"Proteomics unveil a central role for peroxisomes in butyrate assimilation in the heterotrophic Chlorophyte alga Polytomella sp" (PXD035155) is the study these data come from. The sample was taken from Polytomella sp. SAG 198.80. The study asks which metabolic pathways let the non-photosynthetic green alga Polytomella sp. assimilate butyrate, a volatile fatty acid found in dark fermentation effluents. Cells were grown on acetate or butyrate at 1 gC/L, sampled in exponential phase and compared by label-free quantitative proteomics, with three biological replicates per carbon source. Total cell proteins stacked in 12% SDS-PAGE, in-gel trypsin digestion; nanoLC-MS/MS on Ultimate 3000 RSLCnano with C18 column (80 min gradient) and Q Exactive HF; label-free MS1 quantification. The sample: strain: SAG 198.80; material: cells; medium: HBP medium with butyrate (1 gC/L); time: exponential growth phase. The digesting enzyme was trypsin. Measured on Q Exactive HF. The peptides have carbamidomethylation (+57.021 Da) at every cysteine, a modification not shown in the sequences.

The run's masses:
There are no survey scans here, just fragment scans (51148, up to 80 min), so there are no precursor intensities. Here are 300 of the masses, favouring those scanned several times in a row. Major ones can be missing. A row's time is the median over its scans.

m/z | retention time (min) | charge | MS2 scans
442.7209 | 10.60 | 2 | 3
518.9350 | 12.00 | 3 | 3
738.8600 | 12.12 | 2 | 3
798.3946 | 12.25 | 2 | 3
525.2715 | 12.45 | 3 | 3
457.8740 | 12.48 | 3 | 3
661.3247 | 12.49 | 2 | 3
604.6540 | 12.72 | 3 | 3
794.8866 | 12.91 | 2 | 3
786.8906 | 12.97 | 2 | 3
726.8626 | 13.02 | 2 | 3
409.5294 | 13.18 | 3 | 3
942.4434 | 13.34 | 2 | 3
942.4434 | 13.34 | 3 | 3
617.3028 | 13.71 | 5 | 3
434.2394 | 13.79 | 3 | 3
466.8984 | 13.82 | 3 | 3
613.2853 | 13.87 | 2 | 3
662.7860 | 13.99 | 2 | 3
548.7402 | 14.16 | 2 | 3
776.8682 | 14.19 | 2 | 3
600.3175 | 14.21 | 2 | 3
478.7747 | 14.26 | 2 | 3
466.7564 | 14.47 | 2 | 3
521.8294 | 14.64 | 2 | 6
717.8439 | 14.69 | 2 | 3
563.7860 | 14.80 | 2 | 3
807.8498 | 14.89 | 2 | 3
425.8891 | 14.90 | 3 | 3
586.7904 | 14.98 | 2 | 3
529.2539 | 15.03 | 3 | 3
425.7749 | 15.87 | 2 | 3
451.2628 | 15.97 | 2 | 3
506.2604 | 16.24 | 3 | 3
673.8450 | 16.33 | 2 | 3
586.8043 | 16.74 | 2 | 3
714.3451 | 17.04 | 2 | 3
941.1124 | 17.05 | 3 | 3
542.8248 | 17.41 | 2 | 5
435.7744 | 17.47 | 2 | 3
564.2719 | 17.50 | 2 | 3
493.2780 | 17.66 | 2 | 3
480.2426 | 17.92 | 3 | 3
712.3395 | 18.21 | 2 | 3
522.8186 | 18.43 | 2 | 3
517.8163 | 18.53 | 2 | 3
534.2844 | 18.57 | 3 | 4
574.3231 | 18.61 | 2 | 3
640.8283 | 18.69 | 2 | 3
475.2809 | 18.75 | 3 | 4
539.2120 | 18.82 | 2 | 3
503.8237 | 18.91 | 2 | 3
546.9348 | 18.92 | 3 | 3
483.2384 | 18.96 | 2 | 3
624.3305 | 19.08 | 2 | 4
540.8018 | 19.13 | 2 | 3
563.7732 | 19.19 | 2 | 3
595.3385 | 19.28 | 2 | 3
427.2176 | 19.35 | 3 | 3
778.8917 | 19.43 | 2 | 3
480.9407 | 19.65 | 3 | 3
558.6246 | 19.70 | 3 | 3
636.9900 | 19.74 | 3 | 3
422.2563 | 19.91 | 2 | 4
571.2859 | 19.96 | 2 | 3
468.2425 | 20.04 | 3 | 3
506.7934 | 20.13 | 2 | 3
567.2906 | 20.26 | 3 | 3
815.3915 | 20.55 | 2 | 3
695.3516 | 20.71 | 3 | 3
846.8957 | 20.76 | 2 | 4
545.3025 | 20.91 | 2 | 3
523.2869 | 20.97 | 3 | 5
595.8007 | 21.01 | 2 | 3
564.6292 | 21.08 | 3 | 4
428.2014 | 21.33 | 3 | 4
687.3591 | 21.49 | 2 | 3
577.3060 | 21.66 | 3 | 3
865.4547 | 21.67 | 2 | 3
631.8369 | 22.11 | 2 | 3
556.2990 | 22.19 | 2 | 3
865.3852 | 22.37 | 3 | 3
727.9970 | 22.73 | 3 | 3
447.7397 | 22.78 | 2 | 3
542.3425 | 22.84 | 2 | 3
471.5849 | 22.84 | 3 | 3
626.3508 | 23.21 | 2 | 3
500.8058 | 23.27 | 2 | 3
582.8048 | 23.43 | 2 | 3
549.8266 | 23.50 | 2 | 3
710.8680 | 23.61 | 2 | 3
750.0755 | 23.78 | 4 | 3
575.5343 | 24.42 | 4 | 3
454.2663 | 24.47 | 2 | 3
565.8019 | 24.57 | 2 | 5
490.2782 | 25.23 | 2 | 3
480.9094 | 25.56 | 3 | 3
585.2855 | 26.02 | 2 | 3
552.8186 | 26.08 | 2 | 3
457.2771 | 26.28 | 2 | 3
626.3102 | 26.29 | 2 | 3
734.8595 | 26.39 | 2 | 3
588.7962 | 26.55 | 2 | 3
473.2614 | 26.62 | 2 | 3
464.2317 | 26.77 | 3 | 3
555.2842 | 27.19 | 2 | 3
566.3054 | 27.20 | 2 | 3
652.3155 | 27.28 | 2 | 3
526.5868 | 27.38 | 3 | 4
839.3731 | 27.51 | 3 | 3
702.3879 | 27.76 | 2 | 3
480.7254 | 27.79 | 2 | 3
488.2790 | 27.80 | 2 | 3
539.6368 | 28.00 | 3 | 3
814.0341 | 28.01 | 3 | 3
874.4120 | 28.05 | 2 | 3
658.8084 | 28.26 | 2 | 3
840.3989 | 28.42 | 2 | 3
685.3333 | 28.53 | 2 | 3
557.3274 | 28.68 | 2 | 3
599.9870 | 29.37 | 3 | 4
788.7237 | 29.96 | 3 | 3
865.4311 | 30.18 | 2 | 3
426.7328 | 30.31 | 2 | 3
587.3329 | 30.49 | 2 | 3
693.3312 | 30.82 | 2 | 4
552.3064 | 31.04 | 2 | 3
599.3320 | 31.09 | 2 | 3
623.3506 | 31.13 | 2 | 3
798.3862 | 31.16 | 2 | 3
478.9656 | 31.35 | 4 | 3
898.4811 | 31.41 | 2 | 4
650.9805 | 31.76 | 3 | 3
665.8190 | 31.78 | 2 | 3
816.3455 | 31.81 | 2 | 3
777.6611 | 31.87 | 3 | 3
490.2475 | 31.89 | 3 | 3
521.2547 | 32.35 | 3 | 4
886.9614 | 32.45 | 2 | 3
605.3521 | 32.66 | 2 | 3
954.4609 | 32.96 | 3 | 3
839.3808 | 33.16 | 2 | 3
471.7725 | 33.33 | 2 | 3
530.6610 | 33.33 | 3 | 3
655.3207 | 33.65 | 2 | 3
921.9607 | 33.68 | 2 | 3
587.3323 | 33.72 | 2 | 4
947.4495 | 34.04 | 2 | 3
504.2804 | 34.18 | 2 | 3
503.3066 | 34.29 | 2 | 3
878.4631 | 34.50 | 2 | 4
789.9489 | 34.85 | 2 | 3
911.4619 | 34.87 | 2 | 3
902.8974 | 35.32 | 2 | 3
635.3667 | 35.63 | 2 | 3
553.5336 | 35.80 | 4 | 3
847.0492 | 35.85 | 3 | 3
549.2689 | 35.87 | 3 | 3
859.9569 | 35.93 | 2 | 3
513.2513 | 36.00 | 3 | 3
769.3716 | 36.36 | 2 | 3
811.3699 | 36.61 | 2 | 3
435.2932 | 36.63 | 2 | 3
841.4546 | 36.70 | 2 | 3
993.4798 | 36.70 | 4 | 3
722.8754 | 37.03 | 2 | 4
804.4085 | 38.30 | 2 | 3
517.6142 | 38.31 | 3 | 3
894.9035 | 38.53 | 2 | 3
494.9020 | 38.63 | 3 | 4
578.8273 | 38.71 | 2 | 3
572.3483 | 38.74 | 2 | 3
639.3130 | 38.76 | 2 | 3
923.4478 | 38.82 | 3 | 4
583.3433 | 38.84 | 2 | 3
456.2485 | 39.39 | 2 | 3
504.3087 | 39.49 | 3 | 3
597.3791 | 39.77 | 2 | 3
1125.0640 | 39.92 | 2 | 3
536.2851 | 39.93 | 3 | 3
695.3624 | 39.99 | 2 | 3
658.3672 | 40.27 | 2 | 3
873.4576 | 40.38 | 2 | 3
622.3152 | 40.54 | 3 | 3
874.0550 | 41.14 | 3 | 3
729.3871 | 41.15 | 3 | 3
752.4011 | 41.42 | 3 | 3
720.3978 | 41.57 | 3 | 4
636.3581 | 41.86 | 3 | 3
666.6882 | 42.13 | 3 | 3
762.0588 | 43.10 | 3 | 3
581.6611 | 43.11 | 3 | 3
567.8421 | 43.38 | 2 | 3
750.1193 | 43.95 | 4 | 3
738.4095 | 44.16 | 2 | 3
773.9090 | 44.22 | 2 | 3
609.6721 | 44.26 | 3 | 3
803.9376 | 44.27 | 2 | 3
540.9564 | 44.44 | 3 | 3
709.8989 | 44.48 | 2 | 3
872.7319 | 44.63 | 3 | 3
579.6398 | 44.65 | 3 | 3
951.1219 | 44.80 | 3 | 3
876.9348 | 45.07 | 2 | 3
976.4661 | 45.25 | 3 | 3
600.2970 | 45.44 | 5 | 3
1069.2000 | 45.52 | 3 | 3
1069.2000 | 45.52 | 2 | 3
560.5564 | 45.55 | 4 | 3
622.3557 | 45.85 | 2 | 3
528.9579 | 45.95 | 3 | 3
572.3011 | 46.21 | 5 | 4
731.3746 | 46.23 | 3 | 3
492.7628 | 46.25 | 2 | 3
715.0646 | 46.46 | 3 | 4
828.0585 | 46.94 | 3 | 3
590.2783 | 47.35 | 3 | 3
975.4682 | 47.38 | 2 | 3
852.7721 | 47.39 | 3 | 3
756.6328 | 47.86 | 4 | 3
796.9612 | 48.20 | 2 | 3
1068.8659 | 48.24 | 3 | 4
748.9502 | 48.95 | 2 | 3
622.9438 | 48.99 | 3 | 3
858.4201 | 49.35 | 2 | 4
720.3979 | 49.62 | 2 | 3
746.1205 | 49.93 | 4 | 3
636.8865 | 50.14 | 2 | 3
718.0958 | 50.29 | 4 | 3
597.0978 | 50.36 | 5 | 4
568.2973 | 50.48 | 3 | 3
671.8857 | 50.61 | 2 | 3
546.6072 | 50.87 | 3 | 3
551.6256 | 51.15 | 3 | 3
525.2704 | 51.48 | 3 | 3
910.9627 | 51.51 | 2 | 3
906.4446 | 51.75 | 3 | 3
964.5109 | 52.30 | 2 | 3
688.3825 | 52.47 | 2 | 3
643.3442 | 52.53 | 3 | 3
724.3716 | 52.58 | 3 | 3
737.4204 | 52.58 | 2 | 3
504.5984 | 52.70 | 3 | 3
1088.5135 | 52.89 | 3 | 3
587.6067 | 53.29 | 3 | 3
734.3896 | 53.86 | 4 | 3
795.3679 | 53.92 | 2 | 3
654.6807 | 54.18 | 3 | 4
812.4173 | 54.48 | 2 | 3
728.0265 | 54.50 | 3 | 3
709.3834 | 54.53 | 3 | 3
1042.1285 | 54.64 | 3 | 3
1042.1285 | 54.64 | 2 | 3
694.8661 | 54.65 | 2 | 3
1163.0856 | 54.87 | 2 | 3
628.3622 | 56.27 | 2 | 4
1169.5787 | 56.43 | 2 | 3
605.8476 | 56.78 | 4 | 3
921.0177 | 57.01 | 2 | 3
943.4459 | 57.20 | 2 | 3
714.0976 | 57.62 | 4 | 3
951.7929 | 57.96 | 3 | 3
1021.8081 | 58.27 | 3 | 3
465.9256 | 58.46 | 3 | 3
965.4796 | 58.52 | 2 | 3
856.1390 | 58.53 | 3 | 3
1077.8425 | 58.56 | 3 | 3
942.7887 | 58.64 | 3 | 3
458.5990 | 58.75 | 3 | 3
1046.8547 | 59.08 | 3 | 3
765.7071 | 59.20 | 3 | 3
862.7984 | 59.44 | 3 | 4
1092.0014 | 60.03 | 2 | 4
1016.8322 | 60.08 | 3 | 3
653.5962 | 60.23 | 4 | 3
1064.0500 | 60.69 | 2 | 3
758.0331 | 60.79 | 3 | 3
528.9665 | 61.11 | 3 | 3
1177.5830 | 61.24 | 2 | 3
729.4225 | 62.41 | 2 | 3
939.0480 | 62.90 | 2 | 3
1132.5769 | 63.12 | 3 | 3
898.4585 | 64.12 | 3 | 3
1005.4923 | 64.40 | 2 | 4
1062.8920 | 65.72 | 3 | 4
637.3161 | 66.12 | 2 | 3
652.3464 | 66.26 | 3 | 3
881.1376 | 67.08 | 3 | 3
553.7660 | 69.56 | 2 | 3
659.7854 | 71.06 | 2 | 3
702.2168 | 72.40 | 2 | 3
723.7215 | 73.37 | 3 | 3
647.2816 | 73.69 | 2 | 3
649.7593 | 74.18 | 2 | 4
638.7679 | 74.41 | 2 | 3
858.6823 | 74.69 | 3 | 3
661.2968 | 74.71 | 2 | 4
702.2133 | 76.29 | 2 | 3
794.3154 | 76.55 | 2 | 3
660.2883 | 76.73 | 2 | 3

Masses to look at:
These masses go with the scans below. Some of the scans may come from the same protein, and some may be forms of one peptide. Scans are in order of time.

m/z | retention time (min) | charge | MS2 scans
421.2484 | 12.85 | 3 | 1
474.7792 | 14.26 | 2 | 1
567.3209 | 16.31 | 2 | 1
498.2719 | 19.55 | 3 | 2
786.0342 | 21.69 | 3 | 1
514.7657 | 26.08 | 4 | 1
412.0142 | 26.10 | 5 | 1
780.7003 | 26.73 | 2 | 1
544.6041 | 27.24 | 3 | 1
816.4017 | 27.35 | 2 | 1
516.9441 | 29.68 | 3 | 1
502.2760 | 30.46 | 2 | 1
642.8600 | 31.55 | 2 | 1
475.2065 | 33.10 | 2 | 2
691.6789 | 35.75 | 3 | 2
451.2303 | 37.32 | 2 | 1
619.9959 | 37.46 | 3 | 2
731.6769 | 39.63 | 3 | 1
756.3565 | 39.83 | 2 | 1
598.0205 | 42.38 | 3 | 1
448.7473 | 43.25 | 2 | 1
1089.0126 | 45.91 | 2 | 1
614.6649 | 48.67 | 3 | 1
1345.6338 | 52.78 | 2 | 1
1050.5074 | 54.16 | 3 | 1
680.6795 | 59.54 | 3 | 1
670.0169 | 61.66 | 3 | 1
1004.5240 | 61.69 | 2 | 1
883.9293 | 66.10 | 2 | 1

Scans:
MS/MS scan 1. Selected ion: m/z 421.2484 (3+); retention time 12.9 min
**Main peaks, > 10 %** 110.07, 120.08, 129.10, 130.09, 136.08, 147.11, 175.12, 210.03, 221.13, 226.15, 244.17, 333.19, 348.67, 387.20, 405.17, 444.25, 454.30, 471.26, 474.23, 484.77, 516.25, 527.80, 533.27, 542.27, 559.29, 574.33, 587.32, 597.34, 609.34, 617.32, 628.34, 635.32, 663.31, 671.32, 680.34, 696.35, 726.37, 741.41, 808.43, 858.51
Match: KFQEFKPLPK
Est. probability: 99%
Explained peaks:
120.08 → imm(F)
129.10 → y1-H2O
130.09 → y1-NH3
147.11 → y1
226.15 → y2-H2O
244.17 → y2
387.20 → b3-NH3
454.30 → y4
516.25 → b4-NH3
533.27 → b4
663.31 → b5-NH3
680.34 → b5
808.43 → b6
858.51 → y7

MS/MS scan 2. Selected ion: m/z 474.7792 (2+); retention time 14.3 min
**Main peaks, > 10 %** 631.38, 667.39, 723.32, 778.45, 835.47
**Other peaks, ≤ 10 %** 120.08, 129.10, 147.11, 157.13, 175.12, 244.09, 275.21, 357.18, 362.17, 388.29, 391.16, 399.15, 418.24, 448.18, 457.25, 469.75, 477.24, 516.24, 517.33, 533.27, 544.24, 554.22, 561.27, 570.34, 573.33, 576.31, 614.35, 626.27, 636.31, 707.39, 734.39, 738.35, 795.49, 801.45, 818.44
Match: IGFNELKK
Est. probability: 99%
Explained peaks:
120.08 → imm(F)
129.10 → y1-H2O
147.11 → y1
244.09 → internal NE
275.21 → y2
357.18 → internal NEL
388.29 → y3
418.24 → y7++
448.18 → internal GFNE
517.33 → y4
533.27 → a5
544.24 → b5-NH3
561.27 → b5
614.35 → y5-NH3
631.38 → y5
778.45 → y6
818.44 → y7-NH3
835.47 → y7

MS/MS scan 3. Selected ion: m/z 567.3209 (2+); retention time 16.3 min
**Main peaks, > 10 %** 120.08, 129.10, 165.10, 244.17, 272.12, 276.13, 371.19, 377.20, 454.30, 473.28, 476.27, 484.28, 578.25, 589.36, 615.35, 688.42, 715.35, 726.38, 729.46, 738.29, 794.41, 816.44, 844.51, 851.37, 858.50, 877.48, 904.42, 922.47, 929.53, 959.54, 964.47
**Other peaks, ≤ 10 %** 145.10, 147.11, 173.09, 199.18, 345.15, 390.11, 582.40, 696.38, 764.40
Relative to scan 1, the neutral mass is about 128.10 Da lighter. The peaks in common include that scan's y1, y2, y4 and y7.
Match: FQEFKPLPK
Est. probability: 95%
Explained peaks:
120.08 → imm(F)
129.10 → y1-H2O
147.11 → y1
244.17 → y2
276.13 → b2
454.30 → y4
582.40 → y5
729.46 → y6
858.50 → y7

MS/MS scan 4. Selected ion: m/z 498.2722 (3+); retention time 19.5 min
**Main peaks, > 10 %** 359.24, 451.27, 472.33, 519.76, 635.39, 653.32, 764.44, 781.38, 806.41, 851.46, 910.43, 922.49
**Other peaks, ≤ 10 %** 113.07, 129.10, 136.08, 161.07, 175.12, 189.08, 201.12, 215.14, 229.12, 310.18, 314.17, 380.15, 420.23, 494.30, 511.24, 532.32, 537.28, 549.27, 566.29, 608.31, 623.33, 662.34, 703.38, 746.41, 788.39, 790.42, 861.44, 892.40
Match: VEIIKEQSDYLR
Est. probability: 99%
Explained peaks:
136.08 → imm(Y)
175.12 → y1
201.12 → a2
229.12 → b2
451.27 → y3
511.24 → y8-NH3++
519.76 → y8++
549.27 → y4-NH3
566.29 → y4
653.32 → y5
781.38 → y6
892.40 → y7-H2O
910.43 → y7
Probably co-isolated: AASEYLLAR (2+), giving y3 359.24, y4 472.33, y5 635.39, y7 851.46, y8 922.49

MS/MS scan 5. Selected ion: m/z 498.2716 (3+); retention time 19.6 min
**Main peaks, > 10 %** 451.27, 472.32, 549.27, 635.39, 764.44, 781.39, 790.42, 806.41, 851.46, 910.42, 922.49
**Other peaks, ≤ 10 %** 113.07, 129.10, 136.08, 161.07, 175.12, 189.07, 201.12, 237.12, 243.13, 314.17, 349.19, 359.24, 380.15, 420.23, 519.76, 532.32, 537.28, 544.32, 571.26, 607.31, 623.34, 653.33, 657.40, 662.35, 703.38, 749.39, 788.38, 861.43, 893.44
Same precursor as scan 4 and at about the same time. The peaks in common include scan 4's y1, y3, y5, y6, y7 and y8++.
Match: VEIIKEQSDYLR
Est. probability: 99%
Explained peaks:
136.08 → imm(Y)
175.12 → y1
201.12 → a2
451.27 → y3
519.76 → y8++
549.27 → y4-NH3
653.33 → y5
781.39 → y6
910.42 → y7
Probably co-isolated: AASEYLLAR (2+), giving y3 359.24, y4 472.32, y5 635.39, y7 851.46, y8 922.49

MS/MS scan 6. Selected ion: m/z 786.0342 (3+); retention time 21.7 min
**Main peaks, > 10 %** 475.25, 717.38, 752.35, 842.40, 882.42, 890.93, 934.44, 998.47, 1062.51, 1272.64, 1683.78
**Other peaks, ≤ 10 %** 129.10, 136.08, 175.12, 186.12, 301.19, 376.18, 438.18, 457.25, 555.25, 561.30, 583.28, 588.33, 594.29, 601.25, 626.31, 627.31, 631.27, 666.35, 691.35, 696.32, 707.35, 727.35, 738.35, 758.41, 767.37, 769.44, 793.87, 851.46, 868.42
Match: NVM[Oxidation]GASPPLVNRPDYQYCMK
Est. probability: 90%
Explained peaks:
129.10 → y1-H2O
136.08 → imm(Y)
186.12 → a2
438.18 → y3
601.25 → y4
666.35 → b13-H2O++
842.40 → y13++
882.42 → y14-NH3++
890.93 → y14++
934.44 → y15++
998.47 → y17++

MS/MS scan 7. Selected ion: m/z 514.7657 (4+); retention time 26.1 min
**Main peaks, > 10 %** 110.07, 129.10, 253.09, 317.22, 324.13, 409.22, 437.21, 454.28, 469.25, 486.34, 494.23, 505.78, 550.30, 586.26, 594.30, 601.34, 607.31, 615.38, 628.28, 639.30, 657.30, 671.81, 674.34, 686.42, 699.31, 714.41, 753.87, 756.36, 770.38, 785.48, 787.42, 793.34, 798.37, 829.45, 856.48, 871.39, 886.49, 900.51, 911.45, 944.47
Match: LADHIGYVDKDDIFHAVK
Est. probability: 99%
Explained peaks:
110.07 → imm(H)
129.10 → y1-H2O
317.22 → y3
324.13 → internal ADH
409.22 → a4
437.21 → b4
454.28 → y4
469.25 → internal IFHA
550.30 → b5
594.30 → y10++
601.34 → y5
607.31 → b6
671.81 → b12++
714.41 → y6
753.87 → y13++
770.38 → b7
829.45 → y7
944.47 → y8

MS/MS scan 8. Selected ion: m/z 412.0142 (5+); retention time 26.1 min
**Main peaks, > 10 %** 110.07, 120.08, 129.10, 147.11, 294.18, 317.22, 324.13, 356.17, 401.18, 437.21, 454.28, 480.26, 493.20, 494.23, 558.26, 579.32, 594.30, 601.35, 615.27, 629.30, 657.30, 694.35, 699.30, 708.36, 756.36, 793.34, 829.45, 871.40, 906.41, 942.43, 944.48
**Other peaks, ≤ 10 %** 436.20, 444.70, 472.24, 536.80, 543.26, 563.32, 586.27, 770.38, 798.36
The same neutral mass as scan 7, at another charge and at about the same time. The peaks in common include scan 7's b4, b7, y3, y4, y5, y7, y8 and y10++.
Match: LADHIGYVDKDDIFHAVK
Est. probability: 99%
Explained peaks:
110.07 → imm(H)
120.08 → imm(F)
129.10 → y1-H2O
147.11 → y1
317.22 → y3
324.13 → internal ADH
356.17 → internal FHA
437.21 → b4
454.28 → y4
472.24 → internal KDDI
536.80 → y9++
594.30 → y10++
601.35 → y5
770.38 → b7
829.45 → y7
944.48 → y8

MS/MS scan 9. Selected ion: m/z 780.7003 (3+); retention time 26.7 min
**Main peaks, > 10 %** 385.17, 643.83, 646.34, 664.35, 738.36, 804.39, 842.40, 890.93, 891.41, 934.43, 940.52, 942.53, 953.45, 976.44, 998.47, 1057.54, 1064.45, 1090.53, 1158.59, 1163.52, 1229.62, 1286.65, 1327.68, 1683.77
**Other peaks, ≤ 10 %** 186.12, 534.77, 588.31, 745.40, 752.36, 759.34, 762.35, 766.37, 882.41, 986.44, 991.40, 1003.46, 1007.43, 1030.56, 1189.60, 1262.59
Compared with scan 6, this peptide measures about 16.00 Da lighter. The peaks in common include scan 6's y13++, y14++, y15++ and y17++.
Match: NVMGASPPLVNRPDYQYCMK
Est. probability: 60%
Could also be: none of these 40%
Explained peaks:
186.12 → a2
842.40 → y13++
882.41 → y14-NH3++
890.93 → y14++
934.43 → y15++
998.47 → y17++
1683.77 → y13

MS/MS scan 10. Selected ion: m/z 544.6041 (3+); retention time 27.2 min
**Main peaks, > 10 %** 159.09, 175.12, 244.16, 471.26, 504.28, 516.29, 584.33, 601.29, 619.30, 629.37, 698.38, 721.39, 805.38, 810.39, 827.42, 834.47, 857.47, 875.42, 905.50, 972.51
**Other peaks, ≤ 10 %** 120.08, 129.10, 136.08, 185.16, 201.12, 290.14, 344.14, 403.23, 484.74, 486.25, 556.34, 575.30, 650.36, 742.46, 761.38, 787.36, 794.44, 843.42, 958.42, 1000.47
Match: GGIKDINEWDTIDR
Est. probability: 99%
Explained peaks:
159.09 → imm(W)
175.12 → y1
290.14 → y2
403.23 → y3
471.26 → b5
504.28 → y4
556.34 → a6
584.33 → b6
601.29 → y5-H2O
619.30 → y5
698.38 → b7
805.38 → y6
810.39 → b8-NH3
827.42 → b8

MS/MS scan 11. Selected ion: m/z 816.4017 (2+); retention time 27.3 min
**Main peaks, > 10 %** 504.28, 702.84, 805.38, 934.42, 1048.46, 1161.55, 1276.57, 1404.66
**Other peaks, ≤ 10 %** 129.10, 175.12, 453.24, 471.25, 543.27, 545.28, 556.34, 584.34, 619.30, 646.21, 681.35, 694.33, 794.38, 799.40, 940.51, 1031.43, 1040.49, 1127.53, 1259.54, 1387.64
The same neutral mass as scan 10, at another charge and at about the same time. The peaks in common include scan 10's b5, b6, y1, y4, y5 and y6.
Match: GGIKDINEWDTIDR
Est. probability: 99%
Explained peaks:
175.12 → y1
453.24 → b5-H2O
471.25 → b5
504.28 → y4
556.34 → a6
584.34 → b6
619.30 → y5
681.35 → b7-NH3
694.33 → y11-NH3++
702.84 → y11++
805.38 → y6
934.42 → y7
1031.43 → y8-NH3
1048.46 → y8
1161.55 → y9
1259.54 → y10-NH3
1276.57 → y10
1387.64 → y11-NH3
1404.66 → y11

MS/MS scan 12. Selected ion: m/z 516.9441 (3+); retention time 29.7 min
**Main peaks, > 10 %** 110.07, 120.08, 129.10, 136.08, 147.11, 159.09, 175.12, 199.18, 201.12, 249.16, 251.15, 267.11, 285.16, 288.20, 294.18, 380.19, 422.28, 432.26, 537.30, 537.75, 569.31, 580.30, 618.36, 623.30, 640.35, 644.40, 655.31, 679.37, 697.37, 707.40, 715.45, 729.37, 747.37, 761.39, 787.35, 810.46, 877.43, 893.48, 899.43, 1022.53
Match: YLIHEWGIDKFK
Est. probability: 99%
Explained peaks:
110.07 → imm(H)
120.08 → imm(F)
129.10 → y1-H2O
136.08 → imm(Y)
147.11 → y1
249.16 → a2
251.15 → internal IH
267.11 → internal HE
294.18 → y2
380.19 → internal IHE
422.28 → y3
537.30 → y4
580.30 → y9++
707.40 → y6
893.48 → y7
899.43 → b7
1022.53 → y8

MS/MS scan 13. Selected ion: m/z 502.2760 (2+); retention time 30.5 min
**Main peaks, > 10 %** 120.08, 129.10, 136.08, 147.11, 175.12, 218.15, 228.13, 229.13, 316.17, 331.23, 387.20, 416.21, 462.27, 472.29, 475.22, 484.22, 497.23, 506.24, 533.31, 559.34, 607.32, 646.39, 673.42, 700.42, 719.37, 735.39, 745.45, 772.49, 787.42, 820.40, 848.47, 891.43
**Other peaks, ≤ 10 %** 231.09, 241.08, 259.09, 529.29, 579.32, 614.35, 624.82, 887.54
Match: EEVIAMLAK
Est. probability: 99%
Explained peaks:
129.10 → y1-H2O
147.11 → y1
218.15 → y2
231.09 → a2
241.08 → b2-H2O
259.09 → b2
316.17 → internal IAM
331.23 → y3
387.20 → internal AMLA
462.27 → y4
533.31 → y5
646.39 → y6
745.45 → y7

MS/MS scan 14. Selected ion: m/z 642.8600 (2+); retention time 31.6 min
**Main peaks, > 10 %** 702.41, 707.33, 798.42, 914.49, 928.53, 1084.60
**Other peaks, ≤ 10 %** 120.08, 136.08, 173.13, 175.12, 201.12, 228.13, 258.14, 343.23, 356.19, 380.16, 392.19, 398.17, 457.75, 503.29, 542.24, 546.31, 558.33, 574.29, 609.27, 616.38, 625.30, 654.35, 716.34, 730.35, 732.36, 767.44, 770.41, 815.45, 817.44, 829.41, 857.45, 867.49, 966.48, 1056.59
Match: TVGLPDESLVVR
Est. probability: 99%
Explained peaks:
173.13 → a2
175.12 → y1
201.12 → b2
258.14 → b3
457.75 → y8++
542.24 → internal PDESL
702.41 → y6
817.44 → y7
914.49 → y8
1084.60 → y10

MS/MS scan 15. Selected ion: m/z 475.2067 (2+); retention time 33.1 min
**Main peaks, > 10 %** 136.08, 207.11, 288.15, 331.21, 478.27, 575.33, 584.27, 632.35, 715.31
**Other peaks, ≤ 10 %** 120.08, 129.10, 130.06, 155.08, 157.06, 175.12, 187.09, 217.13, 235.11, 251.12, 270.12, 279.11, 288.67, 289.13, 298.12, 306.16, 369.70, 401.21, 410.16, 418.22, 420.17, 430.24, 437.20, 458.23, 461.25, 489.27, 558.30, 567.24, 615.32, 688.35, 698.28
Match: AYMFMMR
Est. probability: 99%
Explained peaks:
120.08 → imm(F)
136.08 → imm(Y)
175.12 → y1
207.11 → a2
235.11 → b2
251.12 → internal MF-CO
279.11 → internal MF
288.15 → y2-H2O
289.13 → y2-NH3
306.16 → y2
410.16 → internal MFM
420.17 → y3-NH3
437.20 → y3
567.24 → y4-NH3
584.27 → y4
698.28 → y5-NH3
715.31 → y5

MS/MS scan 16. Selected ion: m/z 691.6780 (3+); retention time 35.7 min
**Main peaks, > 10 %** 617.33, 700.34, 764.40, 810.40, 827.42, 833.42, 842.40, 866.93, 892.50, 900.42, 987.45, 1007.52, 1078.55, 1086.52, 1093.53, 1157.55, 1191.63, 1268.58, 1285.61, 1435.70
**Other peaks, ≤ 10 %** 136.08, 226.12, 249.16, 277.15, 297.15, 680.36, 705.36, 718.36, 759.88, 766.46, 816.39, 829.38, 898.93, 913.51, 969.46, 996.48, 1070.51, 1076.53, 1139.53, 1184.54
Match: LYLTM[Oxidation]DELADKFGNGTLR
Est. probability: 99%
Explained peaks:
136.08 → imm(Y)
249.16 → a2
277.15 → b2
617.33 → y6
718.36 → y13++
764.40 → y7
810.40 → y15-CH4SO++
842.40 → y15++
892.50 → y8
898.93 → y16++
1007.52 → y9
1078.55 → y10
1191.63 → y11
1435.70 → y13

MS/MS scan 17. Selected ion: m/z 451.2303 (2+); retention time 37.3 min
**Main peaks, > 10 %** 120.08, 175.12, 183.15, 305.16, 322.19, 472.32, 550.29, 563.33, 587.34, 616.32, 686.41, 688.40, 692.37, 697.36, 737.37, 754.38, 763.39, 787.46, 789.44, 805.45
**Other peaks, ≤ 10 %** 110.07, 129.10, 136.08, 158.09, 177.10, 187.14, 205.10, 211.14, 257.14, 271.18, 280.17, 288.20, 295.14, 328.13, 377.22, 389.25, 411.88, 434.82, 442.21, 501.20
Match: FGFVEFR
Est. probability: 99%
Explained peaks:
120.08 → imm(F)
158.09 → y1-NH3
175.12 → y1
177.10 → a2
205.10 → b2
305.16 → y2-NH3
322.19 → y2
550.29 → y4
697.36 → y5
754.38 → y6

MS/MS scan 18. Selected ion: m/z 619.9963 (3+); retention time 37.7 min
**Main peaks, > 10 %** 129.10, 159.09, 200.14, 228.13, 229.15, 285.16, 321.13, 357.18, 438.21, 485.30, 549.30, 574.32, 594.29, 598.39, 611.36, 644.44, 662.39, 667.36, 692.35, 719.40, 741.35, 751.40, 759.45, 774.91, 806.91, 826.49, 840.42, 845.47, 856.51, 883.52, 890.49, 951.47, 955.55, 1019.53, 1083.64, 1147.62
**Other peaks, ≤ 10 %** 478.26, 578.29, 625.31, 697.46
Match: NIEPAWKEEVIAM[Oxidation]LAK
Est. probability: 99%
Explained peaks:
129.10 → y1-H2O
159.09 → imm(W)
200.14 → a2
228.13 → b2
357.18 → b3
478.26 → y4
485.30 → y5-CH4SO
549.30 → y5
574.32 → y10++
598.39 → y6-CH4SO
662.39 → y6
667.36 → y11++
719.40 → y13-CH4SO++
741.35 → internal PAWKEE
751.40 → y13++
806.91 → y14-H2O++
826.49 → y8-CH4SO
890.49 → y8
951.47 → b8-NH3
1019.53 → y9
1083.64 → y10-CH4SO
1147.62 → y10

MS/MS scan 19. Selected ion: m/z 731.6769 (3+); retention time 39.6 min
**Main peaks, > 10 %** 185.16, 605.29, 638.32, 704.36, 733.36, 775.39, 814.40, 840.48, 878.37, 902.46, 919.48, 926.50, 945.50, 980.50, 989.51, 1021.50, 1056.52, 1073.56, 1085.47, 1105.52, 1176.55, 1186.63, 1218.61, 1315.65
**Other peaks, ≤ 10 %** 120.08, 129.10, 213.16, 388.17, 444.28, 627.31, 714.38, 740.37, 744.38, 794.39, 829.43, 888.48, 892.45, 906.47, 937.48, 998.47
Match: LSM[Oxidation]ACPAMPLCGLAVTEAER
Est. probability: 50%
Could also be: LSMACPAM[Oxidation]PLCGLAVTEAER 35%
The doubt is over which residue is modified.
Explained peaks, assuming the first:
605.29 → y5
704.36 → y6
775.39 → y7
878.37 → b8
888.48 → y8
945.50 → y9
1105.52 → y10
1218.61 → y11

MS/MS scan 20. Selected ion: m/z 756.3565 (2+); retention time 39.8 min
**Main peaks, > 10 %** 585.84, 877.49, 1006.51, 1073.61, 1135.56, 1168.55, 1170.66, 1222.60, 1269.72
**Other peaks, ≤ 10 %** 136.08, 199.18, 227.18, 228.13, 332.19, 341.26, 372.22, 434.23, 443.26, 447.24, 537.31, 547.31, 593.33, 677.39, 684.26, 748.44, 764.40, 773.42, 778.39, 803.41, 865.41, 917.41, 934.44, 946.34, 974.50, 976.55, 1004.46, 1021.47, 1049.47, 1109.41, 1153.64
Match: TGMSEEEALEFIR
Est. probability: 99%
Explained peaks:
677.39 → y5
748.44 → y6
877.49 → y7
1006.51 → y8
1135.56 → y9
1222.60 → y10

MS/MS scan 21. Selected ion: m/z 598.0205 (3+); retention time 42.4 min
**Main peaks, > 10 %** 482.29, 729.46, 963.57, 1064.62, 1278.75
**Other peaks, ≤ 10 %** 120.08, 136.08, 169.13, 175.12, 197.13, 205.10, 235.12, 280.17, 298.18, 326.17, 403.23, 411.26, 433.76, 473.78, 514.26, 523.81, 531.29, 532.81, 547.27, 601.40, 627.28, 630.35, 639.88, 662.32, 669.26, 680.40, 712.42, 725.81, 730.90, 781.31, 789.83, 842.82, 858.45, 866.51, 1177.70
Match: FGIPVTLTPHQSIILR
Est. probability: 99%
Explained peaks:
120.08 → imm(F)
169.13 → internal PV-CO
175.12 → y1
197.13 → internal PV
205.10 → b2
235.12 → internal PH
280.17 → internal PVT-H2O
298.18 → internal PVT
411.26 → internal IPVT
433.76 → y7++
473.78 → y8-NH3++
482.29 → y8++
523.81 → y9-H2O++
532.81 → y9++
601.40 → y5
639.88 → y11++
729.46 → y6
866.51 → y7
963.57 → y8
1064.62 → y9
1177.70 → y10
1278.75 → y11

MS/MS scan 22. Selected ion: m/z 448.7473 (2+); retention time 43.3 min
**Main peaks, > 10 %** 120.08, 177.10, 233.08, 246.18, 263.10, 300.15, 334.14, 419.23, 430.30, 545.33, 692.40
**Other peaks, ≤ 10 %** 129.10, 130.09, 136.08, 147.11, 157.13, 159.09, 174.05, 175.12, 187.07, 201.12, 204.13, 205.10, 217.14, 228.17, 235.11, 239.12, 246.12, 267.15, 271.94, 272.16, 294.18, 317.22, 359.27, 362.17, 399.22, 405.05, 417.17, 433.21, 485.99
Match: GFFDALVK
Est. probability: 99%
Explained peaks:
120.08 → imm(F)
129.10 → y1-H2O
130.09 → y1-NH3
147.11 → y1
177.10 → a2
187.07 → internal DA
205.10 → b2
228.17 → y2-H2O
235.11 → internal FD-CO
246.18 → y2
263.10 → internal FD
300.15 → internal DAL
334.14 → internal FDA
359.27 → y3
399.22 → internal DALV
430.30 → y4
545.33 → y5
692.40 → y6

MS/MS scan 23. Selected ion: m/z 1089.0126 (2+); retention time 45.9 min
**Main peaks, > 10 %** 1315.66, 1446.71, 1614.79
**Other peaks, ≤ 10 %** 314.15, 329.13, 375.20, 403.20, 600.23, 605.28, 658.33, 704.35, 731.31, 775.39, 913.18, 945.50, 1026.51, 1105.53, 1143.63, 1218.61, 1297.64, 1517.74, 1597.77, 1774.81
Match: LSMACPAMPLCGLAVTEAER
Est. probability: 99%
Explained peaks:
314.15 → b3-H2O
329.13 → internal ACP
375.20 → y3
403.20 → b4
605.28 → y5
658.33 → y12++
704.35 → y6
731.31 → b7
775.39 → y7
945.50 → y9
1105.53 → y10
1218.61 → y11
1297.64 → y12-H2O
1315.66 → y12
1446.71 → y13
1517.74 → y14
1597.77 → y15-NH3
1614.79 → y15
1774.81 → y16

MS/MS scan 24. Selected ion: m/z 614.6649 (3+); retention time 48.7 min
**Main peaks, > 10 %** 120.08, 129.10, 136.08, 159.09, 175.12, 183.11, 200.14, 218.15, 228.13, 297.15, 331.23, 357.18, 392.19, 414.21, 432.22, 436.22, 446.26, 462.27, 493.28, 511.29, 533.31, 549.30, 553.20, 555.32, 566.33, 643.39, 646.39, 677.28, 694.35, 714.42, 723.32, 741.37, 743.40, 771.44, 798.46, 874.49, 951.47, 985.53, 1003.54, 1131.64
Against scan 18, this peptide measures about 15.99 Da lighter. The peaks in common include scan 18's b2 and b3. Shifted by that mass: scan 18's y4 to 462.27, y5 to 533.31, y6 to 646.39, y8 to 874.49, y9 to 1003.54.
Match: NIEPAWKEEVIAMLAK
Est. probability: 99%
Explained peaks:
129.10 → y1-H2O
159.09 → imm(W)
200.14 → a2
218.15 → y2
228.13 → b2
331.23 → y3
357.18 → b3
436.22 → b4-H2O
462.27 → y4
493.28 → y9-H2O++
533.31 → y5
566.33 → y10++
646.39 → y6
743.40 → y13++
874.49 → y8
951.47 → b8-NH3
985.53 → y9-H2O
1003.54 → y9
1131.64 → y10

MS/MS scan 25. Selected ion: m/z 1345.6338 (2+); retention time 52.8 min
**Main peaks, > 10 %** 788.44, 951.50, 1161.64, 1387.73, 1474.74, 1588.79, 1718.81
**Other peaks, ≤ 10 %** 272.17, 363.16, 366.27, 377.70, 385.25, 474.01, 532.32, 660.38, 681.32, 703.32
Match: AYN[Deamidated]GFGTNFENSPEPLYGAQFLPR
Est. probability: 40%
Could also be: AYNGFGTNFENSPEPLYGAQFLPR selected as M+1 30%; AYNGFGTNFEN[Deamidated]SPEPLYGAQFLPR 10%; AYNGFGTN[Deamidated]FENSPEPLYGAQFLPR 5%
Deamidation and a 13C precursor both add about 1 Da.
Explained peaks, assuming the first:
272.17 → y2
363.16 → internal TNF
385.25 → y3
532.32 → y4
660.38 → y5
788.44 → y7
951.50 → y8
1161.64 → y10
1387.73 → y12
1588.79 → y14

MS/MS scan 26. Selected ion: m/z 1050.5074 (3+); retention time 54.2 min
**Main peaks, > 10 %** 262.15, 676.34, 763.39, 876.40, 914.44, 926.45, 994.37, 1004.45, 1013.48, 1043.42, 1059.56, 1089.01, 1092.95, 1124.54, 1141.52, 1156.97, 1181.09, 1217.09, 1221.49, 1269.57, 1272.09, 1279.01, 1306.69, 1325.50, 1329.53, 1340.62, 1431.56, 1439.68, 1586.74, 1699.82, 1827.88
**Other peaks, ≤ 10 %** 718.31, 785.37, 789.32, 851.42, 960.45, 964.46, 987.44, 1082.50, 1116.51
Match: SGSAADTQAIASYVQLFVAQHQAESGEEVR
Est. probability: 90%
Explained peaks:
789.32 → b9
876.40 → y8
914.44 → y16++
1004.45 → y9
1124.54 → y20++
1141.52 → y10
1181.09 → y21++
1269.57 → y11
1272.09 → b25-H2O++
1340.62 → y12
1439.68 → y13
1586.74 → y14
1699.82 → y15
1827.88 → y16

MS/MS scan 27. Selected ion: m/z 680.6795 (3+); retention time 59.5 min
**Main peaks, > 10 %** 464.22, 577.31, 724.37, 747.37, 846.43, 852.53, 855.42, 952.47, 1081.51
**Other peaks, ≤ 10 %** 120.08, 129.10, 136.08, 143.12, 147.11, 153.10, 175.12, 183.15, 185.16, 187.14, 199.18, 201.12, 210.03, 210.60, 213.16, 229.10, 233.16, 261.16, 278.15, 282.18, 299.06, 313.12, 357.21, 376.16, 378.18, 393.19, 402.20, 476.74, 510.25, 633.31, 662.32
Match: LKDFENVLEPMFLAW[Dioxidation]R
Est. probability: 90%
Explained peaks:
120.08 → imm(F)
175.12 → y1
185.16 → internal VL-CO
213.16 → internal VL
229.10 → internal PM
357.21 → b3
376.16 → y2-NH3
393.19 → y2
464.22 → y3
476.74 → y7++
577.31 → y4
724.37 → y5
747.37 → b6
846.43 → b7
855.42 → y6
952.47 → y7
1081.51 → y8

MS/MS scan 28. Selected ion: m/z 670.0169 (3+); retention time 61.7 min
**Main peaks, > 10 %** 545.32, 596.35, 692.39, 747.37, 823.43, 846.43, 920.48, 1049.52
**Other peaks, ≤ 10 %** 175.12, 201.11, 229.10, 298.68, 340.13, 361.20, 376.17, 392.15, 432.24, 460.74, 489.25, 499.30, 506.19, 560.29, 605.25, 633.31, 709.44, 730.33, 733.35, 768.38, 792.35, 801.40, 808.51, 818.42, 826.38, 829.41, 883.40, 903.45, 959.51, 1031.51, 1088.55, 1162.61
Relative to scan 27, this peptide measures about 31.99 Da lighter. Recurring here: that scan's b6, b7 and y1. Moved by the same mass: scan 27's y2 to 361.20, y3 to 432.24, y4 to 545.32, y5 to 692.39, y6 to 823.43.
Match: LKDFENVLEPMFLAWR
Est. probability: 99%
Explained peaks:
175.12 → y1
201.11 → internal PM-CO
229.10 → internal PM
361.20 → y2
376.17 → internal PMF
432.24 → y3
460.74 → y7++
489.25 → internal PMFL
506.19 → internal DFEN
545.32 → y4
560.29 → internal PMFLA
692.39 → y5
730.33 → b6-NH3
747.37 → b6
823.43 → y6
829.41 → b7-NH3
846.43 → b7
903.45 → y7-NH3
920.48 → y7
1031.51 → y8-H2O
1049.52 → y8
1162.61 → y9

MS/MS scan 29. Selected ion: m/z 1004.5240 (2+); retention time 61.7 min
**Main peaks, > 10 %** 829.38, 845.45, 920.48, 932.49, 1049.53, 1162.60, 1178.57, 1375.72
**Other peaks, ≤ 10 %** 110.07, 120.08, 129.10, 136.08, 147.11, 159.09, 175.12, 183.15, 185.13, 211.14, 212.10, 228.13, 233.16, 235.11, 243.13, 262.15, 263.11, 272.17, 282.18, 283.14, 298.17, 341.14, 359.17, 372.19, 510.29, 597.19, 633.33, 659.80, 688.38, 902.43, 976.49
The same neutral mass as scan 28, at another charge and at about the same time. Recurring here: that scan's y1, y7, y8 and y9.
Match: LKDFENVLEPMFLAWR
Est. probability: 90%
Explained peaks:
120.08 → imm(F)
159.09 → imm(W)
175.12 → y1
185.13 → internal LA
243.13 → internal LE
633.33 → b5
920.48 → y7
1049.53 → y8
1162.60 → y9
1375.72 → y11

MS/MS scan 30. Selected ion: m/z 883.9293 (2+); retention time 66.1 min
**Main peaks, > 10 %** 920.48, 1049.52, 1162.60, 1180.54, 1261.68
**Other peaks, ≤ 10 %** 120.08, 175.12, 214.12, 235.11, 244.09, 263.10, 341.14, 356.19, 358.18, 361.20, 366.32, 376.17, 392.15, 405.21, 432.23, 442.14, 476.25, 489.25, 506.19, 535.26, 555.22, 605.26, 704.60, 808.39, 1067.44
Compared with scan 28, this peptide measures about 241.18 Da lighter. Recurring here: that scan's y1, y2, y3, y7, y8 and y9. Shifted by that mass: that scan's b6 to 506.19 (b4 here), b7 to 605.26 (b5 here).
Match: DFENVLEPMFLAWR
Est. probability: 99%
Explained peaks:
120.08 → imm(F)
175.12 → y1
214.12 → internal NV
235.11 → a2
244.09 → internal EN
263.10 → b2
361.20 → y2
376.17 → internal PMF
392.15 → b3
432.23 → y3
506.19 → b4
605.26 → b5
920.48 → y7
1049.52 → y8
1162.60 → y9
1261.68 → y10

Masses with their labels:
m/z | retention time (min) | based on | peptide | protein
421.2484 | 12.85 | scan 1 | KFQEFKPLPK | assimilatory sulfite reductase (ferredoxin) (A0A7S0UMK6)
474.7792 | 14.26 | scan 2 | IGFNELKK | assimilatory sulfite reductase (ferredoxin) (A0A7S0UMK6)
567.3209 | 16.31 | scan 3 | FQEFKPLPK | assimilatory sulfite reductase (ferredoxin) (A0A7S0UMK6)
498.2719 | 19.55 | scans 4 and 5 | VEIIKEQSDYLR | assimilatory sulfite reductase (ferredoxin) (A0A7S0UMK6)
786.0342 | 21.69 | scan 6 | NVM[Oxidation]GASPPLVNRPDYQYCMK | assimilatory sulfite reductase (ferredoxin) (A0A7S0UMK6)
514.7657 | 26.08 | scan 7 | LADHIGYVDKDDIFHAVK | assimilatory sulfite reductase (ferredoxin) (A0A7S0UMK6)
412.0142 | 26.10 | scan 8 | LADHIGYVDKDDIFHAVK | assimilatory sulfite reductase (ferredoxin) (A0A7S0UMK6)
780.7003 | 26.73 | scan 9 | NVMGASPPLVNRPDYQYCMK (uncertain) | assimilatory sulfite reductase (ferredoxin) (A0A7S0UMK6), if the peptide is right
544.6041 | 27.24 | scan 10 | GGIKDINEWDTIDR | assimilatory sulfite reductase (ferredoxin) (A0A7S0UMK6)
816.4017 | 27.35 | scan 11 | GGIKDINEWDTIDR | assimilatory sulfite reductase (ferredoxin) (A0A7S0UMK6)
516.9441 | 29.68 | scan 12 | YLIHEWGIDKFK | assimilatory sulfite reductase (ferredoxin) (A0A7S0UMK6)
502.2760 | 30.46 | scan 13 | EEVIAMLAK | assimilatory sulfite reductase (ferredoxin) (A0A7S0UMK6)
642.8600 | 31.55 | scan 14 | TVGLPDESLVVR | assimilatory sulfite reductase (ferredoxin) (A0A7S0UMK6)
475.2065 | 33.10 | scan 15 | AYMFMMR | assimilatory sulfite reductase (ferredoxin) (A0A7S0UMK6)
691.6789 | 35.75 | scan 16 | LYLTM[Oxidation]DELADKFGNGTLR | assimilatory sulfite reductase (ferredoxin) (A0A7S0UMK6)
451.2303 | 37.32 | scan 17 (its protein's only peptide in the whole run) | FGFVEFR | RRM domain-containing protein (A0A7S0YTM3) (rests on one peptide)
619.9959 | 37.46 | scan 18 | NIEPAWKEEVIAM[Oxidation]LAK | assimilatory sulfite reductase (ferredoxin) (A0A7S0UMK6)
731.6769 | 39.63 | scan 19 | LSM[Oxidation]ACPAMPLCGLAVTEAER (site uncertain) | assimilatory sulfite reductase (ferredoxin) (A0A7S0UMK6)
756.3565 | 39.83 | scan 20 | TGMSEEEALEFIR | Proteasome subunit beta (A0A7S0VE54)
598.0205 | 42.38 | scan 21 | FGIPVTLTPHQSIILR | assimilatory sulfite reductase (ferredoxin) (A0A7S0UMK6)
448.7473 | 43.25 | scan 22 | GFFDALVK | Uncharacterized protein (A0A7S0VIY9)
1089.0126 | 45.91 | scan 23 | LSMACPAMPLCGLAVTEAER | assimilatory sulfite reductase (ferredoxin) (A0A7S0UMK6)
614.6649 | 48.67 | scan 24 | NIEPAWKEEVIAMLAK | assimilatory sulfite reductase (ferredoxin) (A0A7S0UMK6)
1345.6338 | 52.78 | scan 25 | AYN[Deamidated]GFGTNFENSPEPLYGAQFLPR (uncertain) | assimilatory sulfite reductase (ferredoxin) (A0A7S0UMK6)
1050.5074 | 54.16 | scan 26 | SGSAADTQAIASYVQLFVAQHQAESGEEVR | Proteasome subunit beta (A0A7S0VE54)
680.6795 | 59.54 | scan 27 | LKDFENVLEPMFLAW[Dioxidation]R | assimilatory sulfite reductase (ferredoxin) (A0A7S0UMK6)
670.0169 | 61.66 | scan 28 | LKDFENVLEPMFLAWR | assimilatory sulfite reductase (ferredoxin) (A0A7S0UMK6)
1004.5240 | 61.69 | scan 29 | LKDFENVLEPMFLAWR | assimilatory sulfite reductase (ferredoxin) (A0A7S0UMK6)
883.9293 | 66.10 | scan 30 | DFENVLEPMFLAWR | assimilatory sulfite reductase (ferredoxin) (A0A7S0UMK6)

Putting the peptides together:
- Scans 1, 2, 3, 4, 5, 6, 7, 8, 10, 11, 12, 13, 14, 15, 16, 18, 19, 21, 23, 24, 25, 27, 28, 29 and 30: 18 peptides of assimilatory sulfite reductase (ferredoxin) (PPAR00522_LOCUS3157, A0A7S0UMK6, Polytomella parva). These scans cover residues 56-67, 110-116, 128-145, 186-205, 246-269, 326-343, 365-376, 386-395, 438-503, 518-529, 578-593 and 609-616 of its 642 residues. Scan 9 may belong here too.
- Scans 20 and 26: 2 peptides of Proteasome subunit beta (PPAR00522_LOCUS15310, A0A7S0VE54, Polytomella parva). These scans cover residues 61-90 and 160-172 of its 229 residues.